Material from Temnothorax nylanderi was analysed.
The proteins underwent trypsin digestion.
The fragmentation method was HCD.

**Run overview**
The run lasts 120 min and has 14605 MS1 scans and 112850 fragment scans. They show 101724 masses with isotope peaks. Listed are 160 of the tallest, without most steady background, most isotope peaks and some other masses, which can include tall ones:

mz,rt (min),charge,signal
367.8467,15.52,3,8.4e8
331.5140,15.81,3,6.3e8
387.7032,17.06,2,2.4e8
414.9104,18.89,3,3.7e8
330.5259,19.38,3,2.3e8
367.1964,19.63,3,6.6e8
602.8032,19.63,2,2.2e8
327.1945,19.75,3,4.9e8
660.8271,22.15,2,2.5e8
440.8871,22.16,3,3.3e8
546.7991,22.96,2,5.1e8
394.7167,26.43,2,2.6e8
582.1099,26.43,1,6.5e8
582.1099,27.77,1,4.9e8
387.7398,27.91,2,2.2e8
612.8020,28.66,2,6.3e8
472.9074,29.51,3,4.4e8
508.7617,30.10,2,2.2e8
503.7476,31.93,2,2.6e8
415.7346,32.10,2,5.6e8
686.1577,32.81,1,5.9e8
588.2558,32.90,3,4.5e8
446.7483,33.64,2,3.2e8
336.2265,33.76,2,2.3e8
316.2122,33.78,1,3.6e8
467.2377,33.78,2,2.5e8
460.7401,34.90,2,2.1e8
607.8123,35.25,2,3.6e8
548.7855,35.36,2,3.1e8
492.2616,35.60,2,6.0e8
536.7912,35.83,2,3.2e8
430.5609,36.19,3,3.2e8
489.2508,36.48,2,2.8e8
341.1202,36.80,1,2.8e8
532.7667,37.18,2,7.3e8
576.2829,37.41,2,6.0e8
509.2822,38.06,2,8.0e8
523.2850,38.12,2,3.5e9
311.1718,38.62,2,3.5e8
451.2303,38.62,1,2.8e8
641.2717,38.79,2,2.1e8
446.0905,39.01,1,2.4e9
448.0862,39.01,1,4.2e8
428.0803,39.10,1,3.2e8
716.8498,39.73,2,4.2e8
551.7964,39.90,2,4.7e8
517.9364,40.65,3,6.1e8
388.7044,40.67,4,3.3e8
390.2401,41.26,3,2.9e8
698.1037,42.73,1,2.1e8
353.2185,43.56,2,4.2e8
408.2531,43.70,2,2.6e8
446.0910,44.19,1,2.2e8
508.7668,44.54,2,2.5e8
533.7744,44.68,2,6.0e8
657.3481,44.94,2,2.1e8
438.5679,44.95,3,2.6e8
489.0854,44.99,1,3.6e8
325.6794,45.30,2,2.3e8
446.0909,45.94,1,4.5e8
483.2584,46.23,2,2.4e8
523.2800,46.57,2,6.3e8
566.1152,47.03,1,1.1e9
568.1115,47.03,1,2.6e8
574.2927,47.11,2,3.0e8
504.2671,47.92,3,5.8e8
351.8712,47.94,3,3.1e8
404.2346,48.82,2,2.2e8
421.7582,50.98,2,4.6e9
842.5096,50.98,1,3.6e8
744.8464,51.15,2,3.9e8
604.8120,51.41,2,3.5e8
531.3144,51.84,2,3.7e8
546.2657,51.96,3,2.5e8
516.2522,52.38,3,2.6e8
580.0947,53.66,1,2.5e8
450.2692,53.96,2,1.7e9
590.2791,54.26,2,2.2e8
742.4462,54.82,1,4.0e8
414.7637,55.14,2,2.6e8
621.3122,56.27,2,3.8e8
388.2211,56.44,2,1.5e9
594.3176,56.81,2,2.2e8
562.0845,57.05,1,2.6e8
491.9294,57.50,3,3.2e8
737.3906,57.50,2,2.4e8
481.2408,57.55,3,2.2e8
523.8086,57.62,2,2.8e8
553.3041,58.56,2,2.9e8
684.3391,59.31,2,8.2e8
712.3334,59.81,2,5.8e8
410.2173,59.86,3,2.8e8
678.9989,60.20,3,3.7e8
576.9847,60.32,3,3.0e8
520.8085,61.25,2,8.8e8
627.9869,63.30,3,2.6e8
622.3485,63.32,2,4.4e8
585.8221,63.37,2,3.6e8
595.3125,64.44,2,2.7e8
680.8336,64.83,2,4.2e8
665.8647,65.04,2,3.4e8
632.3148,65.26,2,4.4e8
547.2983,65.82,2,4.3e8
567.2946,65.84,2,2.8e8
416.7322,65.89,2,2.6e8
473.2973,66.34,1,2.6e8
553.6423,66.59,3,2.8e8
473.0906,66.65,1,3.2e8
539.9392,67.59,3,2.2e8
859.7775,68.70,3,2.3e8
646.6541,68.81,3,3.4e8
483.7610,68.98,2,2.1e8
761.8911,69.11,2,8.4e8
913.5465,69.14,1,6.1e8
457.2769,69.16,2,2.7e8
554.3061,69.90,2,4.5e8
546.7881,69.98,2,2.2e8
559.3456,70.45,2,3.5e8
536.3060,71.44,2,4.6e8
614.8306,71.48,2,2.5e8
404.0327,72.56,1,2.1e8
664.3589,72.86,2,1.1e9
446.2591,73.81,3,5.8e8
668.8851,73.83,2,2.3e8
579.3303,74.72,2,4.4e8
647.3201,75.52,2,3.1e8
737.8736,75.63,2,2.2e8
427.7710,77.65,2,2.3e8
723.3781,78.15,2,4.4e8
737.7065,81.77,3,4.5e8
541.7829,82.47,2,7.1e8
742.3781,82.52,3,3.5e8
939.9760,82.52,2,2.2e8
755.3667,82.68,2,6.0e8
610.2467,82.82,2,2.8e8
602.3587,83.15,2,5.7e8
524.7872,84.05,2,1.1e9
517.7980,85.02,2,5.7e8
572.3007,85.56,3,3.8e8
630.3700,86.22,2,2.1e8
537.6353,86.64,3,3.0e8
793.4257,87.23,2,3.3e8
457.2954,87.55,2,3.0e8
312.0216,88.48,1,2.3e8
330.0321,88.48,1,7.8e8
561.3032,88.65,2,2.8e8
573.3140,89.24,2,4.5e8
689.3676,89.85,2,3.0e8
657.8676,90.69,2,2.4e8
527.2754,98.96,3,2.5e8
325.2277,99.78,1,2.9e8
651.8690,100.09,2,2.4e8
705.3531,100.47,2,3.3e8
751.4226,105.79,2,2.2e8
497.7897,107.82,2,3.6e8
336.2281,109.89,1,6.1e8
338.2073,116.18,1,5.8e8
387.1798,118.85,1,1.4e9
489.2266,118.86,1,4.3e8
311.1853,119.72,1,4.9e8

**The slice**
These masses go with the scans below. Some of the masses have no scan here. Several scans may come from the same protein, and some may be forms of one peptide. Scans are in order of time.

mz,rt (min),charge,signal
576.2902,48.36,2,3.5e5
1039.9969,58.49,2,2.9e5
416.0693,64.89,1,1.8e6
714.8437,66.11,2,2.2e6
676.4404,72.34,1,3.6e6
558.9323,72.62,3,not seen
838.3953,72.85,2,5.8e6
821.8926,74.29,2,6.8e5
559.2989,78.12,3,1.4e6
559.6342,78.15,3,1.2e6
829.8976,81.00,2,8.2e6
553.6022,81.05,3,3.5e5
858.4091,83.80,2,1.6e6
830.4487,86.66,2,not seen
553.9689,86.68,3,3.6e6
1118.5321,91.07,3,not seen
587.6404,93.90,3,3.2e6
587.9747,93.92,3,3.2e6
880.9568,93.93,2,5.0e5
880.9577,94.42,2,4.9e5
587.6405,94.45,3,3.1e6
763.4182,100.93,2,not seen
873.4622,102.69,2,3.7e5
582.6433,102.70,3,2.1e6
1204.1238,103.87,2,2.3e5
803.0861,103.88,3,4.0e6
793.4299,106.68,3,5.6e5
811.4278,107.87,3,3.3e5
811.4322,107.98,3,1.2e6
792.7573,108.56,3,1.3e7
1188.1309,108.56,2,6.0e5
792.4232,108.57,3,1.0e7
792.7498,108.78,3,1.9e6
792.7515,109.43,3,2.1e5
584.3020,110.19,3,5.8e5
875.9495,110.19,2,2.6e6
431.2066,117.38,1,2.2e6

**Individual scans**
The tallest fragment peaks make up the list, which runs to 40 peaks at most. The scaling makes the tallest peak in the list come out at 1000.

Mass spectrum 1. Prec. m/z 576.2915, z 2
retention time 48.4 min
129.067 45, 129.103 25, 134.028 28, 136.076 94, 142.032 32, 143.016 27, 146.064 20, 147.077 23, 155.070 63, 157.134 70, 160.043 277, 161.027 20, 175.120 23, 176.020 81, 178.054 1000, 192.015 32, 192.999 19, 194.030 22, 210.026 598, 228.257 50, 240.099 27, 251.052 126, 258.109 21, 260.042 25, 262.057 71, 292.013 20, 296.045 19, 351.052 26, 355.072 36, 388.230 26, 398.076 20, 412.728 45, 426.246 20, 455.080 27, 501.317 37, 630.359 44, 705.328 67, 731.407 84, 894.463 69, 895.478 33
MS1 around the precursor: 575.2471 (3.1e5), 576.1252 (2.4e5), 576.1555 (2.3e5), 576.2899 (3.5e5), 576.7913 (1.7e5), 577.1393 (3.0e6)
Matches: {"EQYTELVNR": "90%"}
Peak identities: 136.08 is immonium Y, 175.12 is y1, 240.10 is b2-H2O, 258.11 is b2, 388.23 is y3, 501.32 is y4, 630.36 is y5, 731.41 is y6, 894.46 is y7

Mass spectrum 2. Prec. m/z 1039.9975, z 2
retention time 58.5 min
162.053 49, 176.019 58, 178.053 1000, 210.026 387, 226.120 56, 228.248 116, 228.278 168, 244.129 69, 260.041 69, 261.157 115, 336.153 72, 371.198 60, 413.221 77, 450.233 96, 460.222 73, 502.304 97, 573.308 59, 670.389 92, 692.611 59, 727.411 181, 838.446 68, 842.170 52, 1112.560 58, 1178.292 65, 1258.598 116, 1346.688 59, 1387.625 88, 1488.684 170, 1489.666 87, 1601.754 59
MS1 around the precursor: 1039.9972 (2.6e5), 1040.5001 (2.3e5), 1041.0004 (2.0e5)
Matches: {"AATYALTEENC(+57.02)QGPALQNK": "99%"}
Peak identities: 226.12 is b3-H2O, 244.13 is b3, 261.16 is y2, 336.15 is int(ATY), 460.22 is b5-H2O, 502.30 is y4, 573.31 is b6-H2O, 670.39 is y6, 727.41 is y7, 838.45 is y8-NH3, 1258.60 is y11, 1387.63 is y12, 1488.68 is y13, 1601.75 is y14

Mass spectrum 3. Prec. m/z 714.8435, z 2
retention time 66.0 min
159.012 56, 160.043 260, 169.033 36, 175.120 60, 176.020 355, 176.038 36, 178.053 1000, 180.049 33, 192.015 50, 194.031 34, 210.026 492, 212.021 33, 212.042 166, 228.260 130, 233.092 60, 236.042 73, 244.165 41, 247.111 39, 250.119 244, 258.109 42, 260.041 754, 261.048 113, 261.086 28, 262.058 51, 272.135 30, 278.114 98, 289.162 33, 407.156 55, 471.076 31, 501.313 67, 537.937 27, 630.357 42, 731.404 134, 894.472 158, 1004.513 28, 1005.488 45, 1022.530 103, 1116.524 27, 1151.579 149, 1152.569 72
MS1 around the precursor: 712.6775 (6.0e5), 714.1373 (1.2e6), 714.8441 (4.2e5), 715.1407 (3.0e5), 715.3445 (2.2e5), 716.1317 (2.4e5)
Relative to scan 1, this peptide measures about 277.10 Da heavier. Recurring here: that scan's y1, y4, y5, y6 and y7.
Matches: {"NYEQYTELVNR": "99%"}
Peak identities: 175.12 is y1, 250.12 is a2, 261.09 is b2-NH3, 272.14 is y2-NH3, 278.11 is b2, 289.16 is y2, 407.16 is b3, 501.31 is y4, 630.36 is y5, 731.40 is y6, 894.47 is y7, 1004.51 is y8-H2O, 1005.49 is y8-NH3, 1022.53 is y8, 1151.58 is y9

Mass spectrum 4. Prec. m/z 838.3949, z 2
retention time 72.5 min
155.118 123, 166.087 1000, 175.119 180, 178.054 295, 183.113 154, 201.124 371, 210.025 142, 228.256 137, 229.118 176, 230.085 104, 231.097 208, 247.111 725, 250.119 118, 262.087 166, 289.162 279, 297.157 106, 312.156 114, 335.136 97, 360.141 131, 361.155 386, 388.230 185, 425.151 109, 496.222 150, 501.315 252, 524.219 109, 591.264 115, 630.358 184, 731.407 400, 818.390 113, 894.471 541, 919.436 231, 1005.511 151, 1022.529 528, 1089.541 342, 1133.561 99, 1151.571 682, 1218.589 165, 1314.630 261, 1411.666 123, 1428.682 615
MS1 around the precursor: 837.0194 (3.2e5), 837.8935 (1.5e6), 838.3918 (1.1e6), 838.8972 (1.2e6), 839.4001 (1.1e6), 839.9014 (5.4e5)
Matches: {"VM(+15.99)NYEQYTELVNR isolated at M+1": "99%"}
Peak identities: 175.12 is y1, 183.11 is b2-CH4SO, 231.10 is int(TE), 247.11 is b2, 262.09 is int(M(+15.99)N), 289.16 is y2, 297.16 is b3-CH4SO, 361.16 is b3, 388.23 is y3, 425.15 is int(M(+15.99)NY), 496.22 is a4, 501.32 is y4, 524.22 is b4, 630.36 is y5, 731.41 is y6, 894.47 is y7, 1005.51 is y8-NH3, 1022.53 is y8, 1133.56 is y9-H2O, 1151.57 is y9, 1314.63 is y10, 1428.68 is y11

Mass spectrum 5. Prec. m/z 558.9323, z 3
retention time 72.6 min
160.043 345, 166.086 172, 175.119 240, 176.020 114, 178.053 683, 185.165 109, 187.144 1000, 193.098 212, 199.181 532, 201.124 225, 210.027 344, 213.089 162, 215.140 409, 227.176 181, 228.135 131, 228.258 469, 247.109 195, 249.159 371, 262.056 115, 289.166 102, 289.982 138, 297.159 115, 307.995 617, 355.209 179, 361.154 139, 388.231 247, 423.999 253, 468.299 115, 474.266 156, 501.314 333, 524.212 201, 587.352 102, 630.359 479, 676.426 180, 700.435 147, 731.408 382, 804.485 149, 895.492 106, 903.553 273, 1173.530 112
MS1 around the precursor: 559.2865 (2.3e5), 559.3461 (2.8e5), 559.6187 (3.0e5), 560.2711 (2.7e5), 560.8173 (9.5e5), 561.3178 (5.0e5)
Against scan 3, this peptide measures about 246.10 Da heavier. Shared peaks include scan 3's y1, y2, y4, y5 and y6. Moved by the same mass: scan 3's b2 to 524.21 (b4 here).
Matches: {"VM(+15.99)NYEQYTELVNR": "99%"}
Peak identities: 175.12 is y1, 247.11 is b2, 289.17 is y2, 361.15 is b3, 388.23 is y3, 501.31 is y4, 524.21 is b4, 630.36 is y5, 731.41 is y6

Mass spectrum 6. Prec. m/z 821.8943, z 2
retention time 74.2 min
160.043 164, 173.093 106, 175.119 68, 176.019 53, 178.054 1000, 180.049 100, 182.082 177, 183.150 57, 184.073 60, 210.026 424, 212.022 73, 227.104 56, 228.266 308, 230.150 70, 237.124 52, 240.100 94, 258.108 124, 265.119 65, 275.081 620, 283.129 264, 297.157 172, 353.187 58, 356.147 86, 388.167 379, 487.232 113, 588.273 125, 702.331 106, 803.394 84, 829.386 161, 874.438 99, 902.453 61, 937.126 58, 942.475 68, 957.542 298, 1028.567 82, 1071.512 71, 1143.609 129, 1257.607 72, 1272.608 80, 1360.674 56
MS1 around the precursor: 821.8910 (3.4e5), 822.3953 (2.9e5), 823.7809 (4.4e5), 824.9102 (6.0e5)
Matches: {"NC(+57.02)IVTKPEEFAATY": "99%"}
Peak identities: 182.08 is y1, 265.12 is y2-H2O, 275.08 is b2, 283.13 is y2, 356.15 is int(PEE), 388.17 is b3, 487.23 is b4, 588.27 is b5, 942.48 is b8, 1071.51 is b9, 1272.61 is b11-NH3, 1360.67 is b12

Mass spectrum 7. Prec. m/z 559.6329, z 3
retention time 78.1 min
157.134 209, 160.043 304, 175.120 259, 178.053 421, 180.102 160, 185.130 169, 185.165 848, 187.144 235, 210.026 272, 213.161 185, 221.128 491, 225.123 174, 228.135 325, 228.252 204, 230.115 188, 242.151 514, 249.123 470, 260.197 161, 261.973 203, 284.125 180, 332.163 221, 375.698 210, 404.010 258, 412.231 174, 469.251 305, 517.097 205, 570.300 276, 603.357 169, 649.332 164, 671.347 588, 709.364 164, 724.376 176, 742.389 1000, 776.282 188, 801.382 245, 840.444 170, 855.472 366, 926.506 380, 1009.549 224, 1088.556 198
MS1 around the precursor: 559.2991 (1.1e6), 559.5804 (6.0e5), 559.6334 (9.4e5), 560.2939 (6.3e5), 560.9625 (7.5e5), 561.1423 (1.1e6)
Matches: {"IQTFIM(+15.99)ALATTGHQK isolated at M+1": "99%"}
Peak identities: 225.12 is b2-NH3, 242.15 is b2, 332.16 is int(IM(+15.99)A), 412.23 is y3, 469.25 is y4, 570.30 is y5, 603.36 is b5, 671.35 is y6, 709.36 is y13-NH3^2+, 724.38 is y7-H2O, 742.39 is y7, 855.47 is y8, 926.51 is y9, 1009.55 is y10-CH4SO

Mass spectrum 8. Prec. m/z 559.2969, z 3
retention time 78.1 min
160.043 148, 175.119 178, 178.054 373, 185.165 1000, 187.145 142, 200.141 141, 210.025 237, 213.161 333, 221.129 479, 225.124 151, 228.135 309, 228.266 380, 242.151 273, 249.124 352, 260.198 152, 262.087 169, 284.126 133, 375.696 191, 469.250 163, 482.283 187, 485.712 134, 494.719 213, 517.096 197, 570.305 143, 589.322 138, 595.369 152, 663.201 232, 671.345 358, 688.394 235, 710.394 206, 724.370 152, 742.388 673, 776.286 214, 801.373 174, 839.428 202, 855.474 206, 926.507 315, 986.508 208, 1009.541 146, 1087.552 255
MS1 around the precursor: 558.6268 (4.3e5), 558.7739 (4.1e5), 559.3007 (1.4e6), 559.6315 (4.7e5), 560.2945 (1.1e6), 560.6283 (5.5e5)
Matches: {"IQTFIM(+15.99)ALATTGHQK": "90%"}
Peak identities: 225.12 is b2-NH3, 242.15 is b2, 469.25 is y4, 570.31 is y5, 671.35 is y6, 724.37 is y7-H2O, 742.39 is y7, 855.47 is y8, 926.51 is y9, 1009.54 is y10-CH4SO

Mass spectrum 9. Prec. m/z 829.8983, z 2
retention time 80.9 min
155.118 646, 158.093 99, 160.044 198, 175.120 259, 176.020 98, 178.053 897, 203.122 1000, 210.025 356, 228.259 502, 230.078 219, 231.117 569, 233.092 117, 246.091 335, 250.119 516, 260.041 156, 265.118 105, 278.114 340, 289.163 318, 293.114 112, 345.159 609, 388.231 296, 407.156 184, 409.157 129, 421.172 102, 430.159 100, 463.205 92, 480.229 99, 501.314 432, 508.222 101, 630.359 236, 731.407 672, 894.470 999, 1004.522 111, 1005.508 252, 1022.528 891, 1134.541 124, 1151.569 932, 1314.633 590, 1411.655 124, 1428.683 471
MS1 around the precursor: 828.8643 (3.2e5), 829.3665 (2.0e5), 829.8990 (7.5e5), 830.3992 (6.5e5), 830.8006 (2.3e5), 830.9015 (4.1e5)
Compared with scan 5, this peptide measures about 15.99 Da lighter. Recurring here: scan 5's y1, y2, y3, y4, y5 and y6. Shifted by that mass: that scan's b2 to 231.12, b3 to 345.16, b4 to 508.22.
Matches: {"VMNYEQYTELVNR": "99%"}
Peak identities: 158.09 is y1-NH3, 175.12 is y1, 203.12 is a2, 231.12 is b2, 246.09 is int(MN), 250.12 is int(NY-CO), 265.12 is int(YT), 278.11 is int(NY), 289.16 is y2, 293.11 is int(YE), 345.16 is b3, 388.23 is y3, 407.16 is int(NYE), 409.16 is int(MNY), 421.17 is int(YEQ), 480.23 is a4, 501.31 is y4, 508.22 is b4, 630.36 is y5, 731.41 is y6, 894.47 is y7, 1004.52 is y8-H2O, 1005.51 is y8-NH3, 1022.53 is y8, 1134.54 is y9-NH3, 1151.57 is y9, 1314.63 is y10, 1411.66 is y11-NH3, 1428.68 is y11

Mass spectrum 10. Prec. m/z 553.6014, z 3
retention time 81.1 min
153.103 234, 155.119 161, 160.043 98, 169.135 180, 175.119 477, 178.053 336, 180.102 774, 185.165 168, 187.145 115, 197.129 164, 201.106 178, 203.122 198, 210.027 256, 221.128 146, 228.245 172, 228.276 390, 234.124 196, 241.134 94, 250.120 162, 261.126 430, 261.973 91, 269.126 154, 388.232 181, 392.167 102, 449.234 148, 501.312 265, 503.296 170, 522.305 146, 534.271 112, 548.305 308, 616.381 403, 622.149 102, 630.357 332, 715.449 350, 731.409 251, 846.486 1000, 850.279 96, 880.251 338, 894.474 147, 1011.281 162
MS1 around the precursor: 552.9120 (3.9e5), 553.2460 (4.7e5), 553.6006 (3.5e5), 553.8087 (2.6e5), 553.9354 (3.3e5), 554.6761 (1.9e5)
Same neutral mass as scan 9, in a different charge state and at about the same time. Shared peaks include scan 9's y1, y3, y4, y5, y6 and y7.
Matches: {"VMNYEQYTELVNR": "99%"}
Peak identities: 175.12 is y1, 203.12 is a2, 388.23 is y3, 501.31 is y4, 630.36 is y5, 731.41 is y6, 894.47 is y7
Apparently also in the isolation window: LM(+15.99)MVITLNR, charge 2, m/z 553.81; its peaks: 261.13 is b2, 392.17 is b3, 503.30 is y4, 616.38 is y5, 715.45 is y6, 846.49 is y7

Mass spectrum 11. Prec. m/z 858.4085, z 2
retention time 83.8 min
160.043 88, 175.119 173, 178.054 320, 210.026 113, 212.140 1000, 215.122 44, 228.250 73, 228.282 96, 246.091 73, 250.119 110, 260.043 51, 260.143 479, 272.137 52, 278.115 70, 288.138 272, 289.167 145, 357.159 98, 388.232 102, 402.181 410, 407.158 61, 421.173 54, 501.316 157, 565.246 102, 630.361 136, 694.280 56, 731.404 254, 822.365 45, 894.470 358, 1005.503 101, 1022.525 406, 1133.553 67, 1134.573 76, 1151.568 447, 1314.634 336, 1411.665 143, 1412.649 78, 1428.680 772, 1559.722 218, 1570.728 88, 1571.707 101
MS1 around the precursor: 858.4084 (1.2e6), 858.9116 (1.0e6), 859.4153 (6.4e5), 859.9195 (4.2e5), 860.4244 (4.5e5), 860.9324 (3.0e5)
Against scan 10, the neutral mass is about 57.02 Da heavier. Shared peaks include that scan's y1, y3, y4, y5, y6 and y7.
Matches: {"(+57.02)-VMNYEQYTELVNR": "85%"}
Peak identities: 175.12 is y1, 246.09 is int(MN), 250.12 is int(NY-CO), 260.14 is a2, 272.14 is y2-NH3, 278.12 is int(NY), 288.14 is b2, 388.23 is y3, 402.18 is b3, 407.16 is int(NYE), 421.17 is int(YEQ), 501.32 is y4, 565.25 is b4, 630.36 is y5, 731.40 is y6, 894.47 is y7, 1005.50 is y8-NH3, 1022.53 is y8, 1133.55 is y9-H2O, 1151.57 is y9, 1314.63 is y10, 1411.67 is y11-NH3, 1428.68 is y11, 1559.72 is y12

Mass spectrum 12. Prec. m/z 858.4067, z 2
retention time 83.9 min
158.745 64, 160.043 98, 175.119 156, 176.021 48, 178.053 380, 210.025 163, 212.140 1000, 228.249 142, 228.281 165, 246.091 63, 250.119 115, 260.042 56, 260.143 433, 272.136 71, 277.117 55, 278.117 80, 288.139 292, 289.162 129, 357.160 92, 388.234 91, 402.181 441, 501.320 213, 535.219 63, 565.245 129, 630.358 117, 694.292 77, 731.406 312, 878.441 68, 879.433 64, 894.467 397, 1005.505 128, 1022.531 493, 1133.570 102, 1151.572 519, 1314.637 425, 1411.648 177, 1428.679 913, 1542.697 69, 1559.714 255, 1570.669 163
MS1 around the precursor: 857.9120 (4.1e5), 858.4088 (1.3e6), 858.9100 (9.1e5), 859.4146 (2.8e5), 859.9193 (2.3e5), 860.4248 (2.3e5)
Same precursor as scan 11 and at about the same time. The peaks in common include scan 11's y5, y6, y7, y8, y9, y10, y11 and y12.
Matches: {"(+57.02)-VMNYEQYTELVNR": "85%"}
Peak identities: 175.12 is y1, 246.09 is int(MN), 260.14 is a2, 272.14 is y2-NH3, 288.14 is b2, 289.16 is y2, 388.23 is y3, 402.18 is b3, 501.32 is y4, 535.22 is int(NYEQ), 565.25 is b4, 630.36 is y5, 694.29 is b5, 731.41 is y6, 894.47 is y7, 1005.51 is y8-NH3, 1022.53 is y8, 1133.57 is y9-H2O, 1151.57 is y9, 1314.64 is y10, 1411.65 is y11-NH3, 1428.68 is y11, 1542.70 is y12-NH3, 1559.71 is y12

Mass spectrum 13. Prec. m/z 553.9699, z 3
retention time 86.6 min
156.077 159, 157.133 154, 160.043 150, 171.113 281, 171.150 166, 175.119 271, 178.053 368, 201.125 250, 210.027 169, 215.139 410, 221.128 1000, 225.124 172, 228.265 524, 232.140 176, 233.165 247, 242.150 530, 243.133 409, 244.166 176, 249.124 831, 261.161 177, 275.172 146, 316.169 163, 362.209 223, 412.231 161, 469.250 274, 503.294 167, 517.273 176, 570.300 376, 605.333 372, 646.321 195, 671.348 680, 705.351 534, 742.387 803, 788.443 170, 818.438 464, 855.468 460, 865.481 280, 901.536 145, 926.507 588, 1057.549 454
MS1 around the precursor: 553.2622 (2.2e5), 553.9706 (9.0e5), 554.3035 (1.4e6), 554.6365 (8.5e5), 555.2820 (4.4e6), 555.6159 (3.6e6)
Against scan 8, the neutral mass is about 15.98 Da lighter. Shared peaks include that scan's b2, y4, y5, y6, y7, y8 and y9.
Matches: {"IQTFIMALATTGHQK": "99%"}
Peak identities: 225.12 is b2-NH3, 242.15 is b2, 275.17 is y2, 316.17 is int(IMA), 362.21 is int(TFI), 412.23 is y3, 469.25 is y4, 570.30 is y5, 671.35 is y6, 742.39 is y7, 855.47 is y8, 926.51 is y9, 1057.55 is y10

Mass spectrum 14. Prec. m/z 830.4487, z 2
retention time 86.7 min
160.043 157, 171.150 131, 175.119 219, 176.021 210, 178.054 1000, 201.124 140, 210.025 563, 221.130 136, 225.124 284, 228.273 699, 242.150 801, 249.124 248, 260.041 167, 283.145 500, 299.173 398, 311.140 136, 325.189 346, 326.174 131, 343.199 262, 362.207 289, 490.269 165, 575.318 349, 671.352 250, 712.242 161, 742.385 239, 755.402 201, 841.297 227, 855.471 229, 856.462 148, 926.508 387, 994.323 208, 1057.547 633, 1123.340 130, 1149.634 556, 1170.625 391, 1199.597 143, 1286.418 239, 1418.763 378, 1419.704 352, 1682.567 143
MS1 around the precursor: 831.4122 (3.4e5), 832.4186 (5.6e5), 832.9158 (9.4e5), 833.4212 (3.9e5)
Same neutral mass as scan 13, in a different charge state and at about the same time. Recurring here: that scan's b2, y6, y7, y8, y9 and y10.
Matches: {"IQTFIMALATTGHQK": "99%"}
Peak identities: 225.12 is b2-NH3, 242.15 is b2, 325.19 is b3-H2O, 326.17 is b3-NH3, 343.20 is b3, 362.21 is int(TFI), 490.27 is b4, 671.35 is y6, 742.39 is y7, 855.47 is y8, 926.51 is y9, 1057.55 is y10, 1170.63 is y11, 1418.76 is y13

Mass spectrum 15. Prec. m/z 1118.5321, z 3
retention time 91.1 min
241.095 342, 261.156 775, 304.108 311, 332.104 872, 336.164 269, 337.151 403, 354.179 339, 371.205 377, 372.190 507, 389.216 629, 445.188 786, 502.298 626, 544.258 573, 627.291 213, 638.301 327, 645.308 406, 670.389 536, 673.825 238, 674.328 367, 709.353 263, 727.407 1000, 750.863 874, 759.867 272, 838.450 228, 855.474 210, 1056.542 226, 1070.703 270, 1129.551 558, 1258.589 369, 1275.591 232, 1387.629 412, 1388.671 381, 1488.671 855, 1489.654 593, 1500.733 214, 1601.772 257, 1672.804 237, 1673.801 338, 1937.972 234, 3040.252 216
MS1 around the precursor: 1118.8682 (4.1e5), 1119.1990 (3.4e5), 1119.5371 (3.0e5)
Against scan 2, the neutral mass is about 1274.59 Da heavier. The peaks in common include scan 2's y2, y4, y6, y7, y11, y12, y13 and y14.
Matches: {"(+57.02)-NC(+57.02)IVTKPEEFAATYALTEENC(+57.02)QGPALQNK": "90%"}
Peak identities: 261.16 is y2, 304.11 is a2, 332.10 is b2, 354.18 is int(QGPA), 371.21 is y3-H2O, 372.19 is y3-NH3, 389.22 is y3, 445.19 is b3, 502.30 is y4, 544.26 is b4, 627.29 is b5-H2O, 638.30 is b10^2+, 645.31 is b5, 670.39 is y6, 673.83 is b11^2+, 674.33 is b11^2+ iso1, 709.35 is b12^2+, 727.41 is y7, 750.86 is b13-H2O^2+, 759.87 is b13^2+, 838.45 is y8-NH3, 855.47 is y8, 1129.55 is y10, 1258.59 is y11, 1275.59 is b10, 1387.63 is y12, 1488.67 is y13, 1500.73 is b13-H2O, 1601.77 is y14, 1672.80 is y15, 1673.80 is y15 iso1

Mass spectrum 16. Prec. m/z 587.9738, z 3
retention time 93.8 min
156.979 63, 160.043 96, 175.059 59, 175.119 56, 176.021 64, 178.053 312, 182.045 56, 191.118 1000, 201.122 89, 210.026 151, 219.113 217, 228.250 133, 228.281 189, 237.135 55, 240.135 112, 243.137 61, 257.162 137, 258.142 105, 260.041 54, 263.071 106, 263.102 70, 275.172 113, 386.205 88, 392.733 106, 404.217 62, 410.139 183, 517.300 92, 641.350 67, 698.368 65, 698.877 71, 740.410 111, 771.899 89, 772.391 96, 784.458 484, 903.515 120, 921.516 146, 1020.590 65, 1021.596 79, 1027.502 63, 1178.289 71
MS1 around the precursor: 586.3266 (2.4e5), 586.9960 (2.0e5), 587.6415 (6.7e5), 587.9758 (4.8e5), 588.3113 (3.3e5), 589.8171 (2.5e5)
Matches: {"AFFDM(+15.99)IVHPAVLEQK isolated at M+1": "99%"}
Peak identities: 191.12 is a2, 219.11 is b2, 237.14 is int(VH), 257.16 is y2-H2O, 258.14 is y2-NH3, 263.07 is int(DM(+15.99)), 263.10 is int(FD), 275.17 is y2, 386.21 is y3-H2O, 392.73 is y7^2+, 404.22 is y3, 410.14 is int(FDM(+15.99)), 517.30 is y4, 698.37 is y12^2+, 771.90 is y13^2+, 784.46 is y7, 903.52 is y8-H2O, 921.52 is y8, 1020.59 is y9, 1021.60 is y9 iso1

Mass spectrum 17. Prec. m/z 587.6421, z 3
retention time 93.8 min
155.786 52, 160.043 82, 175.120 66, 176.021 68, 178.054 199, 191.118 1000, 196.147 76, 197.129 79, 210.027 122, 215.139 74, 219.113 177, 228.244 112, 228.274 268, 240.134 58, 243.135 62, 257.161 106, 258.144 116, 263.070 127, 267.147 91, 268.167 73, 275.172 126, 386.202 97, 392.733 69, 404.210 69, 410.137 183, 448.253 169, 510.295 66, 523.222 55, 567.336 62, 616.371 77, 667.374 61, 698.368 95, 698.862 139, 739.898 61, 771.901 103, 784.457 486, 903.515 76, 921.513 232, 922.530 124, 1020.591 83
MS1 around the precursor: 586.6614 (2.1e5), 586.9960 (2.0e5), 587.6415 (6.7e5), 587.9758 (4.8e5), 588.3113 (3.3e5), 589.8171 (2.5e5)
Matches: {"AFFDM(+15.99)IVHPAVLEQK": "99%"}
Peak identities: 191.12 is a2, 215.14 is int(LE-CO), 219.11 is b2, 243.14 is int(LE), 257.16 is y2-H2O, 258.14 is y2-NH3, 263.07 is int(DM(+15.99)), 268.17 is int(PAV), 275.17 is y2, 386.20 is y3-H2O, 392.73 is y7^2+, 404.21 is y3, 410.14 is int(FDM(+15.99)), 510.30 is int(PAVLE), 523.22 is int(FDM(+15.99)I), 567.34 is y10^2+, 616.37 is y5, 698.37 is y12^2+, 771.90 is y13^2+, 784.46 is y7, 903.52 is y8-H2O, 921.51 is y8, 1020.59 is y9

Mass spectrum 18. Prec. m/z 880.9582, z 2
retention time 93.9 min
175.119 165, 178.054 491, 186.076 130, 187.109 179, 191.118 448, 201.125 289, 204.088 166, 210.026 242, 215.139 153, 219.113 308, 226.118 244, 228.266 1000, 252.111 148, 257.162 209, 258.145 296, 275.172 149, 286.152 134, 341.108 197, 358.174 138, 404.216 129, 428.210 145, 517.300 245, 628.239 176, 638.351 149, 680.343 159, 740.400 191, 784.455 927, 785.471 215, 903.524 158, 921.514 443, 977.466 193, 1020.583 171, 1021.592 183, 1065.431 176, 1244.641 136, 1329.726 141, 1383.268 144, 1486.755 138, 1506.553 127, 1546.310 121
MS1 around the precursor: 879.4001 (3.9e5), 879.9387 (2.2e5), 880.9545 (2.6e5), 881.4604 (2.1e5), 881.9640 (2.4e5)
The same neutral mass as scan 17, in a different charge state and at about the same time. Shared peaks include that scan's b2, y2, y3, y7, y8 and y9.
Matches: {"AFFDM(+15.99)IVHPAVLEQK": "99%"}
Peak identities: 191.12 is a2, 219.11 is b2, 257.16 is y2-H2O, 258.15 is y2-NH3, 275.17 is y2, 404.22 is y3, 517.30 is y4, 628.24 is b5, 638.35 is int(PAVLEQ), 784.46 is y7, 921.51 is y8, 977.47 is b8, 1020.58 is y9, 1021.59 is y9 iso1, 1486.76 is b13

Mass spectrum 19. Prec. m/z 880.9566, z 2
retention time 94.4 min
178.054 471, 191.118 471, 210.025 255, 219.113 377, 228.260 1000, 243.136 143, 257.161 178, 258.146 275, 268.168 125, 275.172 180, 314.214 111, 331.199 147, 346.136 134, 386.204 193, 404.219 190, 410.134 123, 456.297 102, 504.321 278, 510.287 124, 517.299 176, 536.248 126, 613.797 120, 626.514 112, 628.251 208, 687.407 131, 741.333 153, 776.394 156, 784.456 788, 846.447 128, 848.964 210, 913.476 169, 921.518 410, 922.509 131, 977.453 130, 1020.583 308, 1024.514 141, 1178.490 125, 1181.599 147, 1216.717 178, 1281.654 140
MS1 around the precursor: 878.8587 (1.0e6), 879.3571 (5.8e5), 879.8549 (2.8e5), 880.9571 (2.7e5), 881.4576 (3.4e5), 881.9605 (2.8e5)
Same precursor as scan 18. Recurring here: that scan's b5, b8, y2, y3, y4, y7, y8 and y9.
Matches: {"AFFDM(+15.99)IVHPAVLEQK": "99%"}
Peak identities: 191.12 is a2, 219.11 is b2, 243.14 is int(LE), 257.16 is y2-H2O, 258.15 is y2-NH3, 268.17 is int(PAV), 275.17 is y2, 386.20 is y3-H2O, 404.22 is y3, 517.30 is y4, 628.25 is b5, 687.41 is y6, 741.33 is b6, 776.39 is b7-CH4SO, 784.46 is y7, 921.52 is y8, 977.45 is b8, 1020.58 is y9

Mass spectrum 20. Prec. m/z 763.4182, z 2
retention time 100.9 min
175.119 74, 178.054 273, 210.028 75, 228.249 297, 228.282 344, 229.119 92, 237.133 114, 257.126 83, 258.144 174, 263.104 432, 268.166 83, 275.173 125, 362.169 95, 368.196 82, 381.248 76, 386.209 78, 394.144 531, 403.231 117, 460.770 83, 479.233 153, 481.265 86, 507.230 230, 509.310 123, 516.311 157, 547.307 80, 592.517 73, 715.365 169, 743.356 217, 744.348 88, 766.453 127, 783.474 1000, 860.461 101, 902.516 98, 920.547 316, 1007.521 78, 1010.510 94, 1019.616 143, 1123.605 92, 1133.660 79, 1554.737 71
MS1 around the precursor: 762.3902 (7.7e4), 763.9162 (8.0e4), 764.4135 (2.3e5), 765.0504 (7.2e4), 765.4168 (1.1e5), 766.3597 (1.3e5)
Matches: {"FDMIVHPAVLQQK": "99%"}
Peak identities: 237.13 is int(VH), 257.13 is int(QQ), 258.14 is y2-NH3, 263.10 is b2, 268.17 is int(PAV), 275.17 is y2, 381.25 is int(PAVL), 386.21 is y3-NH3, 394.14 is b3, 403.23 is y3, 460.77 is y8^2+, 479.23 is a4, 507.23 is b4, 509.31 is int(PAVLQ), 516.31 is y4, 715.37 is a6, 743.36 is b6, 766.45 is y7-NH3, 783.47 is y7, 920.55 is y8, 1010.51 is b9, 1019.62 is y9, 1123.61 is b10

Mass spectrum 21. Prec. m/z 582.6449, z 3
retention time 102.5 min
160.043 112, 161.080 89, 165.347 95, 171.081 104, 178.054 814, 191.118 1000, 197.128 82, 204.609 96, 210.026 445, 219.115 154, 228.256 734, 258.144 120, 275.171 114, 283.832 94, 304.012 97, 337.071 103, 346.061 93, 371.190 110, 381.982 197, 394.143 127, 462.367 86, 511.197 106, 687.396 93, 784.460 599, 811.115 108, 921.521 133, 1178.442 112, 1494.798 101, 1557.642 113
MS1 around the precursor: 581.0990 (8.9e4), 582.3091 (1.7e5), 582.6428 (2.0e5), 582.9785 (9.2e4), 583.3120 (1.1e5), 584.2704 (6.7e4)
Matches: {"AFFDMIVHPAVLEQK isolated at M+1": "90%"}
Peak identities: 191.12 is a2, 219.12 is b2, 258.14 is y2-NH3, 275.17 is y2, 394.14 is int(FDM), 687.40 is y6, 784.46 is y7, 921.52 is y8

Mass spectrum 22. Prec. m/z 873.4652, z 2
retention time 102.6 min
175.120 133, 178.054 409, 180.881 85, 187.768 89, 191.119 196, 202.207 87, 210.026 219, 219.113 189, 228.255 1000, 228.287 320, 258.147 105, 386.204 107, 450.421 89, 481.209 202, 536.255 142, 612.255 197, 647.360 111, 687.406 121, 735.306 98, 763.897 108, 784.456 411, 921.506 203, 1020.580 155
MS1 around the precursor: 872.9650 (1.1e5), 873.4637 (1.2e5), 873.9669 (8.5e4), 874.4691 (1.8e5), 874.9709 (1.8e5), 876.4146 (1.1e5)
Matches: {"AFFDMIVHPAVLEQK isolated at M+1": "99%"}
Peak identities: 191.12 is a2, 219.11 is b2, 258.15 is y2-NH3, 386.20 is y3-H2O, 481.21 is b4, 612.26 is b5, 687.41 is y6, 763.90 is y13^2+, 784.46 is y7, 921.51 is y8, 1020.58 is y9

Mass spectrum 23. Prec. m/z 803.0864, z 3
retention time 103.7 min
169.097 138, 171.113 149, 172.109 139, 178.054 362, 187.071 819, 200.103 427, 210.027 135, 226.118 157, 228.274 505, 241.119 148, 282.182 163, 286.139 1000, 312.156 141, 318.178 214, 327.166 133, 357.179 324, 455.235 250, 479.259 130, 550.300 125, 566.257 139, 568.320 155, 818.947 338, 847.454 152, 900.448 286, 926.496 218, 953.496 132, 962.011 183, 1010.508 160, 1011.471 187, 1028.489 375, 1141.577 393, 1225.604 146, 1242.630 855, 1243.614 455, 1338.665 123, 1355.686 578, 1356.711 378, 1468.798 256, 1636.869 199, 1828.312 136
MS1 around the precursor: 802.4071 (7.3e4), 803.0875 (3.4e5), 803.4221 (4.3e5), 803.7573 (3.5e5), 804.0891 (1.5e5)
Matches: {"DAVAQAGTGPALLTIQNW(+31.99)LHNGK": "85%"}
Peak identities: 169.10 is int(PA), 171.11 is int(AV), 172.11 is int(AQ-CO), 187.07 is b2, 200.10 is int(AQ), 226.12 is int(GPA), 282.18 is int(PAL), 286.14 is b3, 318.18 is y3, 327.17 is int(TGPA), 357.18 is b4, 455.24 is y4, 568.32 is y5, 818.95 is y14^2+, 847.45 is y15^2+, 900.45 is y7, 926.50 is y17^2+, 953.50 is y18-NH3^2+, 962.01 is y18^2+, 1011.47 is y8-NH3, 1028.49 is y8, 1141.58 is y9, 1225.60 is y10-NH3, 1242.63 is y10, 1338.67 is y11-NH3, 1355.69 is y11, 1468.80 is y12, 1636.87 is y14

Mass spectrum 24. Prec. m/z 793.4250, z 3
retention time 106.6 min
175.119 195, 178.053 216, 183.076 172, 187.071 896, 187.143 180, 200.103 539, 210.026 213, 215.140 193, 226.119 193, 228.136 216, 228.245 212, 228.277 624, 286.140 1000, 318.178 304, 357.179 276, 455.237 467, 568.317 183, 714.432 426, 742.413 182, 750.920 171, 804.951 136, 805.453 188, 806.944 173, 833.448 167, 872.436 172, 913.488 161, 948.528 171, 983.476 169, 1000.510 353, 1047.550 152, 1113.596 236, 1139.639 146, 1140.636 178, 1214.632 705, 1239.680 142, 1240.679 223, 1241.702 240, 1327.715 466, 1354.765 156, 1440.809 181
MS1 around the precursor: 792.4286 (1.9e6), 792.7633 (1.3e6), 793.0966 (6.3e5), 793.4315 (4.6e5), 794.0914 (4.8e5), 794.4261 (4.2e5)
Matches: {"DAVAQAGTGPALLTIQNWLHNGK isolated at M+3": "90%"}
Peak identities: 187.07 is b2, 226.12 is int(GPA), 286.14 is b3, 318.18 is y3, 357.18 is b4, 455.24 is y4, 568.32 is y5

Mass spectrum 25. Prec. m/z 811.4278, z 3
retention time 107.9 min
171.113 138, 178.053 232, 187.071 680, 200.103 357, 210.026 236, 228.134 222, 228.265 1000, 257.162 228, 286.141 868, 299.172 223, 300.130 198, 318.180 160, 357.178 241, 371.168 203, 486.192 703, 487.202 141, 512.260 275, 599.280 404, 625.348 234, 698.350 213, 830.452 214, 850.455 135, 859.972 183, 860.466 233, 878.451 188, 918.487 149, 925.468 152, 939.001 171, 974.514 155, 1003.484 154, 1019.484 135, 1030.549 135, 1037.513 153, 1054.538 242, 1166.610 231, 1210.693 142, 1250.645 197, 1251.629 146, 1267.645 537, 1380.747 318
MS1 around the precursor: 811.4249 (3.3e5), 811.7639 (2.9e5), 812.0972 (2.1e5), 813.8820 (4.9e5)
Relative to scan 23, this peptide measures about 25.02 Da heavier. The peaks in common include scan 23's b2, b3, b4 and y3. Moved by the same mass, divided by the ion's charge: scan 23's y7 to 925.47, y9 to 1166.61, y10 to 1267.65, y15^2+ to 859.97, y17^2+ to 939.00.
Matches: {"DAVAQAGTGPALLTIQNWLH(+57.02)NGK": "90%"}
Peak identities: 171.11 is int(AV), 187.07 is b2, 200.10 is int(AQ), 286.14 is b3, 299.17 is int(VAQ), 318.18 is y3, 357.18 is b4, 512.26 is y4, 625.35 is y5, 859.97 is y15^2+, 860.47 is y15^2+ iso1, 925.47 is y7, 939.00 is y17^2+, 974.51 is y18^2+, 1166.61 is y9, 1250.65 is y10-NH3, 1267.65 is y10, 1380.75 is y11

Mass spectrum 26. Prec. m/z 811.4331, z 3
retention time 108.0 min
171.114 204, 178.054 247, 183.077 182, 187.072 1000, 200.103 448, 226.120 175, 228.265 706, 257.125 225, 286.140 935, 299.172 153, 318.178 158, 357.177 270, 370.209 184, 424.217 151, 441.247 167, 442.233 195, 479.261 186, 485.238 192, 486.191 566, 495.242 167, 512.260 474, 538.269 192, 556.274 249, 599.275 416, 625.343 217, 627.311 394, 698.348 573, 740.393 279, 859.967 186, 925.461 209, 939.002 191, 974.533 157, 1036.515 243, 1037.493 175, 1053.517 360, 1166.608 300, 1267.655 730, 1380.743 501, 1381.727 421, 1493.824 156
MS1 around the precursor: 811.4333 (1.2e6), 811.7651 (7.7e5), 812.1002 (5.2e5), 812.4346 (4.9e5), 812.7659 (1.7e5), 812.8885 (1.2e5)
The same precursor as scan 25 and at about the same time. Shared peaks include that scan's y5, y7, y9, y10, y11, y15^2+, y17^2+ and y18^2+.
Matches: {"DAVAQAGTGPALLTIQNWLH(+57.02)NGK": "90%"}
Peak identities: 171.11 is int(AV), 187.07 is b2, 200.10 is int(AQ), 226.12 is int(GPA), 257.13 is int(QAG), 286.14 is b3, 299.17 is int(VAQ), 318.18 is y3, 357.18 is b4, 370.21 is int(AVAQ), 485.24 is b5, 512.26 is y4, 538.27 is b6-H2O, 556.27 is b6, 625.34 is y5, 859.97 is y15^2+, 925.46 is y7, 939.00 is y17^2+, 974.53 is y18^2+, 1053.52 is y8, 1166.61 is y9, 1267.66 is y10, 1380.74 is y11, 1493.82 is y12

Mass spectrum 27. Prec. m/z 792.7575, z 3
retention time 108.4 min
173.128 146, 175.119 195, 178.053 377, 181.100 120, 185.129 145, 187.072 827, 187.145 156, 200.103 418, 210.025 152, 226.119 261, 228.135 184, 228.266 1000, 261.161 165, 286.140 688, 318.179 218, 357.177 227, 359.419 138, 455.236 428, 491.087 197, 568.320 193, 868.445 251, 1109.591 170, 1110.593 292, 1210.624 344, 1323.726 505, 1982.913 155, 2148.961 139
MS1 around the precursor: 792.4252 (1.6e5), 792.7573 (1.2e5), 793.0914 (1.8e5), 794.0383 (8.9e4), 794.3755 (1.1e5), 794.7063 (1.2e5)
Matches: {"DAVAQAGTGPALLTIQNWLHNGK isolated at M+1": "90%"}
Peak identities: 185.13 is int(AL), 187.07 is b2, 200.10 is int(AQ), 226.12 is int(GPA), 286.14 is b3, 318.18 is y3, 357.18 is b4, 455.24 is y4, 568.32 is y5, 868.45 is y7, 1109.59 is y9, 1110.59 is y9 iso1, 1210.62 is y10, 1323.73 is y11

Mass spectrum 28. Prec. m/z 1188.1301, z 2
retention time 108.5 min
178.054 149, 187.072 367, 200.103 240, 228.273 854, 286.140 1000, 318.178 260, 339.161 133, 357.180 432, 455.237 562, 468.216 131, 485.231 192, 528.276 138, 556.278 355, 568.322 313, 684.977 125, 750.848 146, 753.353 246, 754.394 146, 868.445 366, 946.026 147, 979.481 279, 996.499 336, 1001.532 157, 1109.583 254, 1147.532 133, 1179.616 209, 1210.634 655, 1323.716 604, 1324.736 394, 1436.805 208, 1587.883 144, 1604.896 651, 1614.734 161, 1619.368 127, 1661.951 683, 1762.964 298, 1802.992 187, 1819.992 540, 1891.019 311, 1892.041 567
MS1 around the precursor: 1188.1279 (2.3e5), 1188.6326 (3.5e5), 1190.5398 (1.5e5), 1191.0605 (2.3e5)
Relative to scan 25, this peptide measures about 57.02 Da lighter. The peaks in common include that scan's b2, b3, b4 and y3. Moved by the same mass: scan 25's y4 to 455.24, y5 to 568.32, y7 to 868.45, y9 to 1109.58, y10 to 1210.63.
Matches: {"DAVAQAGTGPALLTIQNWLHNGK": "99%"}
Peak identities: 187.07 is b2, 200.10 is int(AQ), 286.14 is b3, 318.18 is y3, 357.18 is b4, 455.24 is y4, 468.22 is b5-NH3, 485.23 is b5, 528.28 is a6, 556.28 is b6, 568.32 is y5, 753.35 is b9-H2O, 754.39 is y6, 868.45 is y7, 946.03 is y18^2+, 979.48 is y8-NH3, 996.50 is y8, 1001.53 is y19-NH3^2+, 1109.58 is y9, 1179.62 is precursor-NH3^2+, 1210.63 is y10, 1323.72 is y11, 1436.81 is y12, 1587.88 is y14-NH3, 1604.90 is y14, 1762.96 is y16, 1819.99 is y17, 1891.02 is y18

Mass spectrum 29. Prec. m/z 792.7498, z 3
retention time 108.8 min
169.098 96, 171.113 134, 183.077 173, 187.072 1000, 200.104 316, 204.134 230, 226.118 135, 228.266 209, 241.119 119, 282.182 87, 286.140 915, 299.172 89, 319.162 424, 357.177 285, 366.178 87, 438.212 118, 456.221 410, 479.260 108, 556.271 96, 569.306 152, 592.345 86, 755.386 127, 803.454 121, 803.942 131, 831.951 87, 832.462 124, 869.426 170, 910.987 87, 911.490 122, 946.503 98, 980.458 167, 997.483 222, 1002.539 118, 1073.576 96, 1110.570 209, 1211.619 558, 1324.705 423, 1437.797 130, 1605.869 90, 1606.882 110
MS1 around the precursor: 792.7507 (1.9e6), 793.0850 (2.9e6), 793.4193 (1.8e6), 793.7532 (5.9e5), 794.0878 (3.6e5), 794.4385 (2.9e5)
Against scan 28, this peptide measures about 0.98 Da heavier. Recurring here: that scan's b2, b3, b4 and b6. Shifted by that mass: that scan's y3 to 319.16, y4 to 456.22, y5 to 569.31, y6 to 755.39, y7 to 869.43.
Matches: {"DAVAQAGTGPALLTIQNWLHN(+0.98)GK": "99%"}
Peak identities: 169.10 is int(PA), 171.11 is int(AV), 187.07 is b2, 200.10 is int(AQ), 204.13 is y2, 226.12 is int(GPA), 282.18 is int(PAL), 286.14 is b3, 299.17 is int(VAQ), 319.16 is y3, 357.18 is b4, 366.18 is int(LHN(+0.98)), 438.21 is y4-H2O, 456.22 is y4, 556.27 is b6, 569.31 is y5, 755.39 is y6, 831.95 is y15^2+, 869.43 is y7, 910.99 is y17^2+, 911.49 is y17^2+ iso1, 946.50 is y18^2+, 980.46 is y8-NH3, 997.48 is y8, 1110.57 is y9, 1211.62 is y10, 1324.71 is y11, 1437.80 is y12, 1605.87 is y14, 1606.88 is y14 iso1

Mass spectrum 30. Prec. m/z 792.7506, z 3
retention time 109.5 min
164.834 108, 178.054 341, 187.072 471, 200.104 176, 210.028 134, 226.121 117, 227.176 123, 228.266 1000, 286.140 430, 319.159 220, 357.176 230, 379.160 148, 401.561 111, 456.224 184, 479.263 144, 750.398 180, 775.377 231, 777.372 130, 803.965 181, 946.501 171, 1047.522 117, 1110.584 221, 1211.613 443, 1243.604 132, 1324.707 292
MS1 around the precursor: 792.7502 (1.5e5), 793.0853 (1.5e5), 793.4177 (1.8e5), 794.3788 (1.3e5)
The same precursor as scan 29. The peaks in common include scan 29's b3, b4, y3, y4, y9, y10, y11 and y18^2+.
Matches: {"DAVAQAGTGPALLTIQNWLHN(+0.98)GK": "85%"}
Peak identities: 187.07 is b2, 200.10 is int(AQ), 227.18 is int(LL), 286.14 is b3, 319.16 is y3, 357.18 is b4, 456.22 is y4, 946.50 is y18^2+, 1110.58 is y9, 1211.61 is y10, 1324.71 is y11

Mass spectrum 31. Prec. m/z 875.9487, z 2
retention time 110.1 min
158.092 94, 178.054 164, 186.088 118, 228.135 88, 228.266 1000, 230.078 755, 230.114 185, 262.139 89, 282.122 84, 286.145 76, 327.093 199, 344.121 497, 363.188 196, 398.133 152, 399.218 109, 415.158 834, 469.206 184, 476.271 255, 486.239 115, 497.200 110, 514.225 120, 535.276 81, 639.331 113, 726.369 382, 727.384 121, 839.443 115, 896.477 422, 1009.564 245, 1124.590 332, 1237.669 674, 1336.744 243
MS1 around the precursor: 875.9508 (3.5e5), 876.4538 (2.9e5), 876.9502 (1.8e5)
Matches: {"DNNAVIDLGISYLTDK": "99%"}
Peak identities: 158.09 is int(NA-CO), 186.09 is int(NA), 230.08 is b2, 262.14 is y2, 327.09 is b3-NH3, 344.12 is b3, 363.19 is y3, 398.13 is b4-NH3, 415.16 is b4, 476.27 is y4, 497.20 is b5-NH3, 514.23 is b5, 639.33 is y5, 726.37 is y6, 839.44 is y7, 896.48 is y8, 1009.56 is y9, 1124.59 is y10, 1237.67 is y11, 1336.74 is y12

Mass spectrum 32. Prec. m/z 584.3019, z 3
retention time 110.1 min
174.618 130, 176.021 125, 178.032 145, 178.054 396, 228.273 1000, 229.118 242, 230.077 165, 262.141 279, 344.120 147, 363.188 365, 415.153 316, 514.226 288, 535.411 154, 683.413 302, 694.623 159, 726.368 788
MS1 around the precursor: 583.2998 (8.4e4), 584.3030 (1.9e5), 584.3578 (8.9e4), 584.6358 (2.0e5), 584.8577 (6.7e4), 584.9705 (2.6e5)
Same neutral mass as scan 31, in a different charge state and at about the same time. The peaks in common include scan 31's b2, b3, b4, b5, y2, y3 and y6.
Matches: {"DNNAVIDLGISYLTDK": "90%"}
Peak identities: 229.12 is int(ID), 230.08 is b2, 262.14 is y2, 344.12 is b3, 363.19 is y3, 415.15 is b4, 514.23 is b5, 726.37 is y6

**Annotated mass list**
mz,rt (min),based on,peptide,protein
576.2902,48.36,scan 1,EQYTELVNR,Vitellogenin (A0A4S2JB42)
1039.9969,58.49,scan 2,AATYALTEENC(+57.02)QGPALQNK,a variant or close relative of Vitellogenin (A0A4S2JB42)
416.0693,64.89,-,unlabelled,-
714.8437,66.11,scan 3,NYEQYTELVNR,Vitellogenin (A0A4S2JB42)
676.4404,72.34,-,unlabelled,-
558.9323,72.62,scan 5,VM(+15.99)NYEQYTELVNR,Vitellogenin (A0A4S2JB42)
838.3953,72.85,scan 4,VM(+15.99)NYEQYTELVNR isolated at M+1,Vitellogenin (A0A4S2JB42)
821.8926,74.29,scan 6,NC(+57.02)IVTKPEEFAATY,a variant or close relative of Vitellogenin (A0A4S2JB42)
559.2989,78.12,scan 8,IQTFIM(+15.99)ALATTGHQK,Vitellogenin (A0A4S2JB42)
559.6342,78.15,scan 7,IQTFIM(+15.99)ALATTGHQK isolated at M+1,Vitellogenin (A0A4S2JB42)
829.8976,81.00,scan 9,VMNYEQYTELVNR,Vitellogenin (A0A4S2JB42)
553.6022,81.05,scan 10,VMNYEQYTELVNR,Vitellogenin (A0A4S2JB42)
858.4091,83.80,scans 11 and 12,(+57.02)-VMNYEQYTELVNR,Vitellogenin (A0A4S2JB42)
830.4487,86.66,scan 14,IQTFIMALATTGHQK,Vitellogenin (A0A4S2JB42)
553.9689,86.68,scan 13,IQTFIMALATTGHQK,Vitellogenin (A0A4S2JB42)
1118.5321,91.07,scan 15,(+57.02)-NC(+57.02)IVTKPEEFAATYALTEENC(+57.02)QGPALQNK,a variant or close relative of Vitellogenin (A0A4S2JB42)
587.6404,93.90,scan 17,AFFDM(+15.99)IVHPAVLEQK,Vitellogenin (A0A4S2JB42)
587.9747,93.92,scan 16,AFFDM(+15.99)IVHPAVLEQK isolated at M+1,Vitellogenin (A0A4S2JB42)
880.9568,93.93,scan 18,AFFDM(+15.99)IVHPAVLEQK,Vitellogenin (A0A4S2JB42)
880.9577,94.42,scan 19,AFFDM(+15.99)IVHPAVLEQK,Vitellogenin (A0A4S2JB42)
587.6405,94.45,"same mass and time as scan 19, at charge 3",AFFDM(+15.99)IVHPAVLEQK,Vitellogenin (A0A4S2JB42)
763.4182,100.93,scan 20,FDMIVHPAVLQQK,a variant or close relative of Vitellogenin (A0A4S2JB42)
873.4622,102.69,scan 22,AFFDMIVHPAVLEQK isolated at M+1,Vitellogenin (A0A4S2JB42)
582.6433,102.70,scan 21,AFFDMIVHPAVLEQK isolated at M+1,Vitellogenin (A0A4S2JB42)
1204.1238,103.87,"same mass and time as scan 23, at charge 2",DAVAQAGTGPALLTIQNW(+31.99)LHNGK,Vitellogenin (A0A4S2JB42)
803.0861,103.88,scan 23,DAVAQAGTGPALLTIQNW(+31.99)LHNGK,Vitellogenin (A0A4S2JB42)
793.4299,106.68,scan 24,DAVAQAGTGPALLTIQNWLHNGK isolated at M+3,Vitellogenin (A0A4S2JB42)
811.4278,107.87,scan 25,DAVAQAGTGPALLTIQNWLH(+57.02)NGK,Vitellogenin (A0A4S2JB42)
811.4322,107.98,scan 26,DAVAQAGTGPALLTIQNWLH(+57.02)NGK,Vitellogenin (A0A4S2JB42)
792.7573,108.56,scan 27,DAVAQAGTGPALLTIQNWLHNGK isolated at M+1,Vitellogenin (A0A4S2JB42)
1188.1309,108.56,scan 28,DAVAQAGTGPALLTIQNWLHNGK,Vitellogenin (A0A4S2JB42)
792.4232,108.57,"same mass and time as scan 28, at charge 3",DAVAQAGTGPALLTIQNWLHNGK,Vitellogenin (A0A4S2JB42)
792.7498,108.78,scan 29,DAVAQAGTGPALLTIQNWLHN(+0.98)GK,Vitellogenin (A0A4S2JB42)
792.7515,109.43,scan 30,DAVAQAGTGPALLTIQNWLHN(+0.98)GK,Vitellogenin (A0A4S2JB42)
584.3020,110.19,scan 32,DNNAVIDLGISYLTDK,Vitellogenin (A0A4S2JB42)
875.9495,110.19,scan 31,DNNAVIDLGISYLTDK,Vitellogenin (A0A4S2JB42)
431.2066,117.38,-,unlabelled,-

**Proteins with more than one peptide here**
- Scans 1, 2, 3, 4, 5, 6, 7, 8, 9, 10, 11, 12, 13, 14, 15, 16, 17, 18, 19, 20, 21, 22, 23, 24, 25, 26, 27, 28, 29, 30, 31 and 32: 11 peptides of Vitellogenin (DBV15_01195, A0A4S2JB42, Temnothorax longispinosus) or of its close relatives.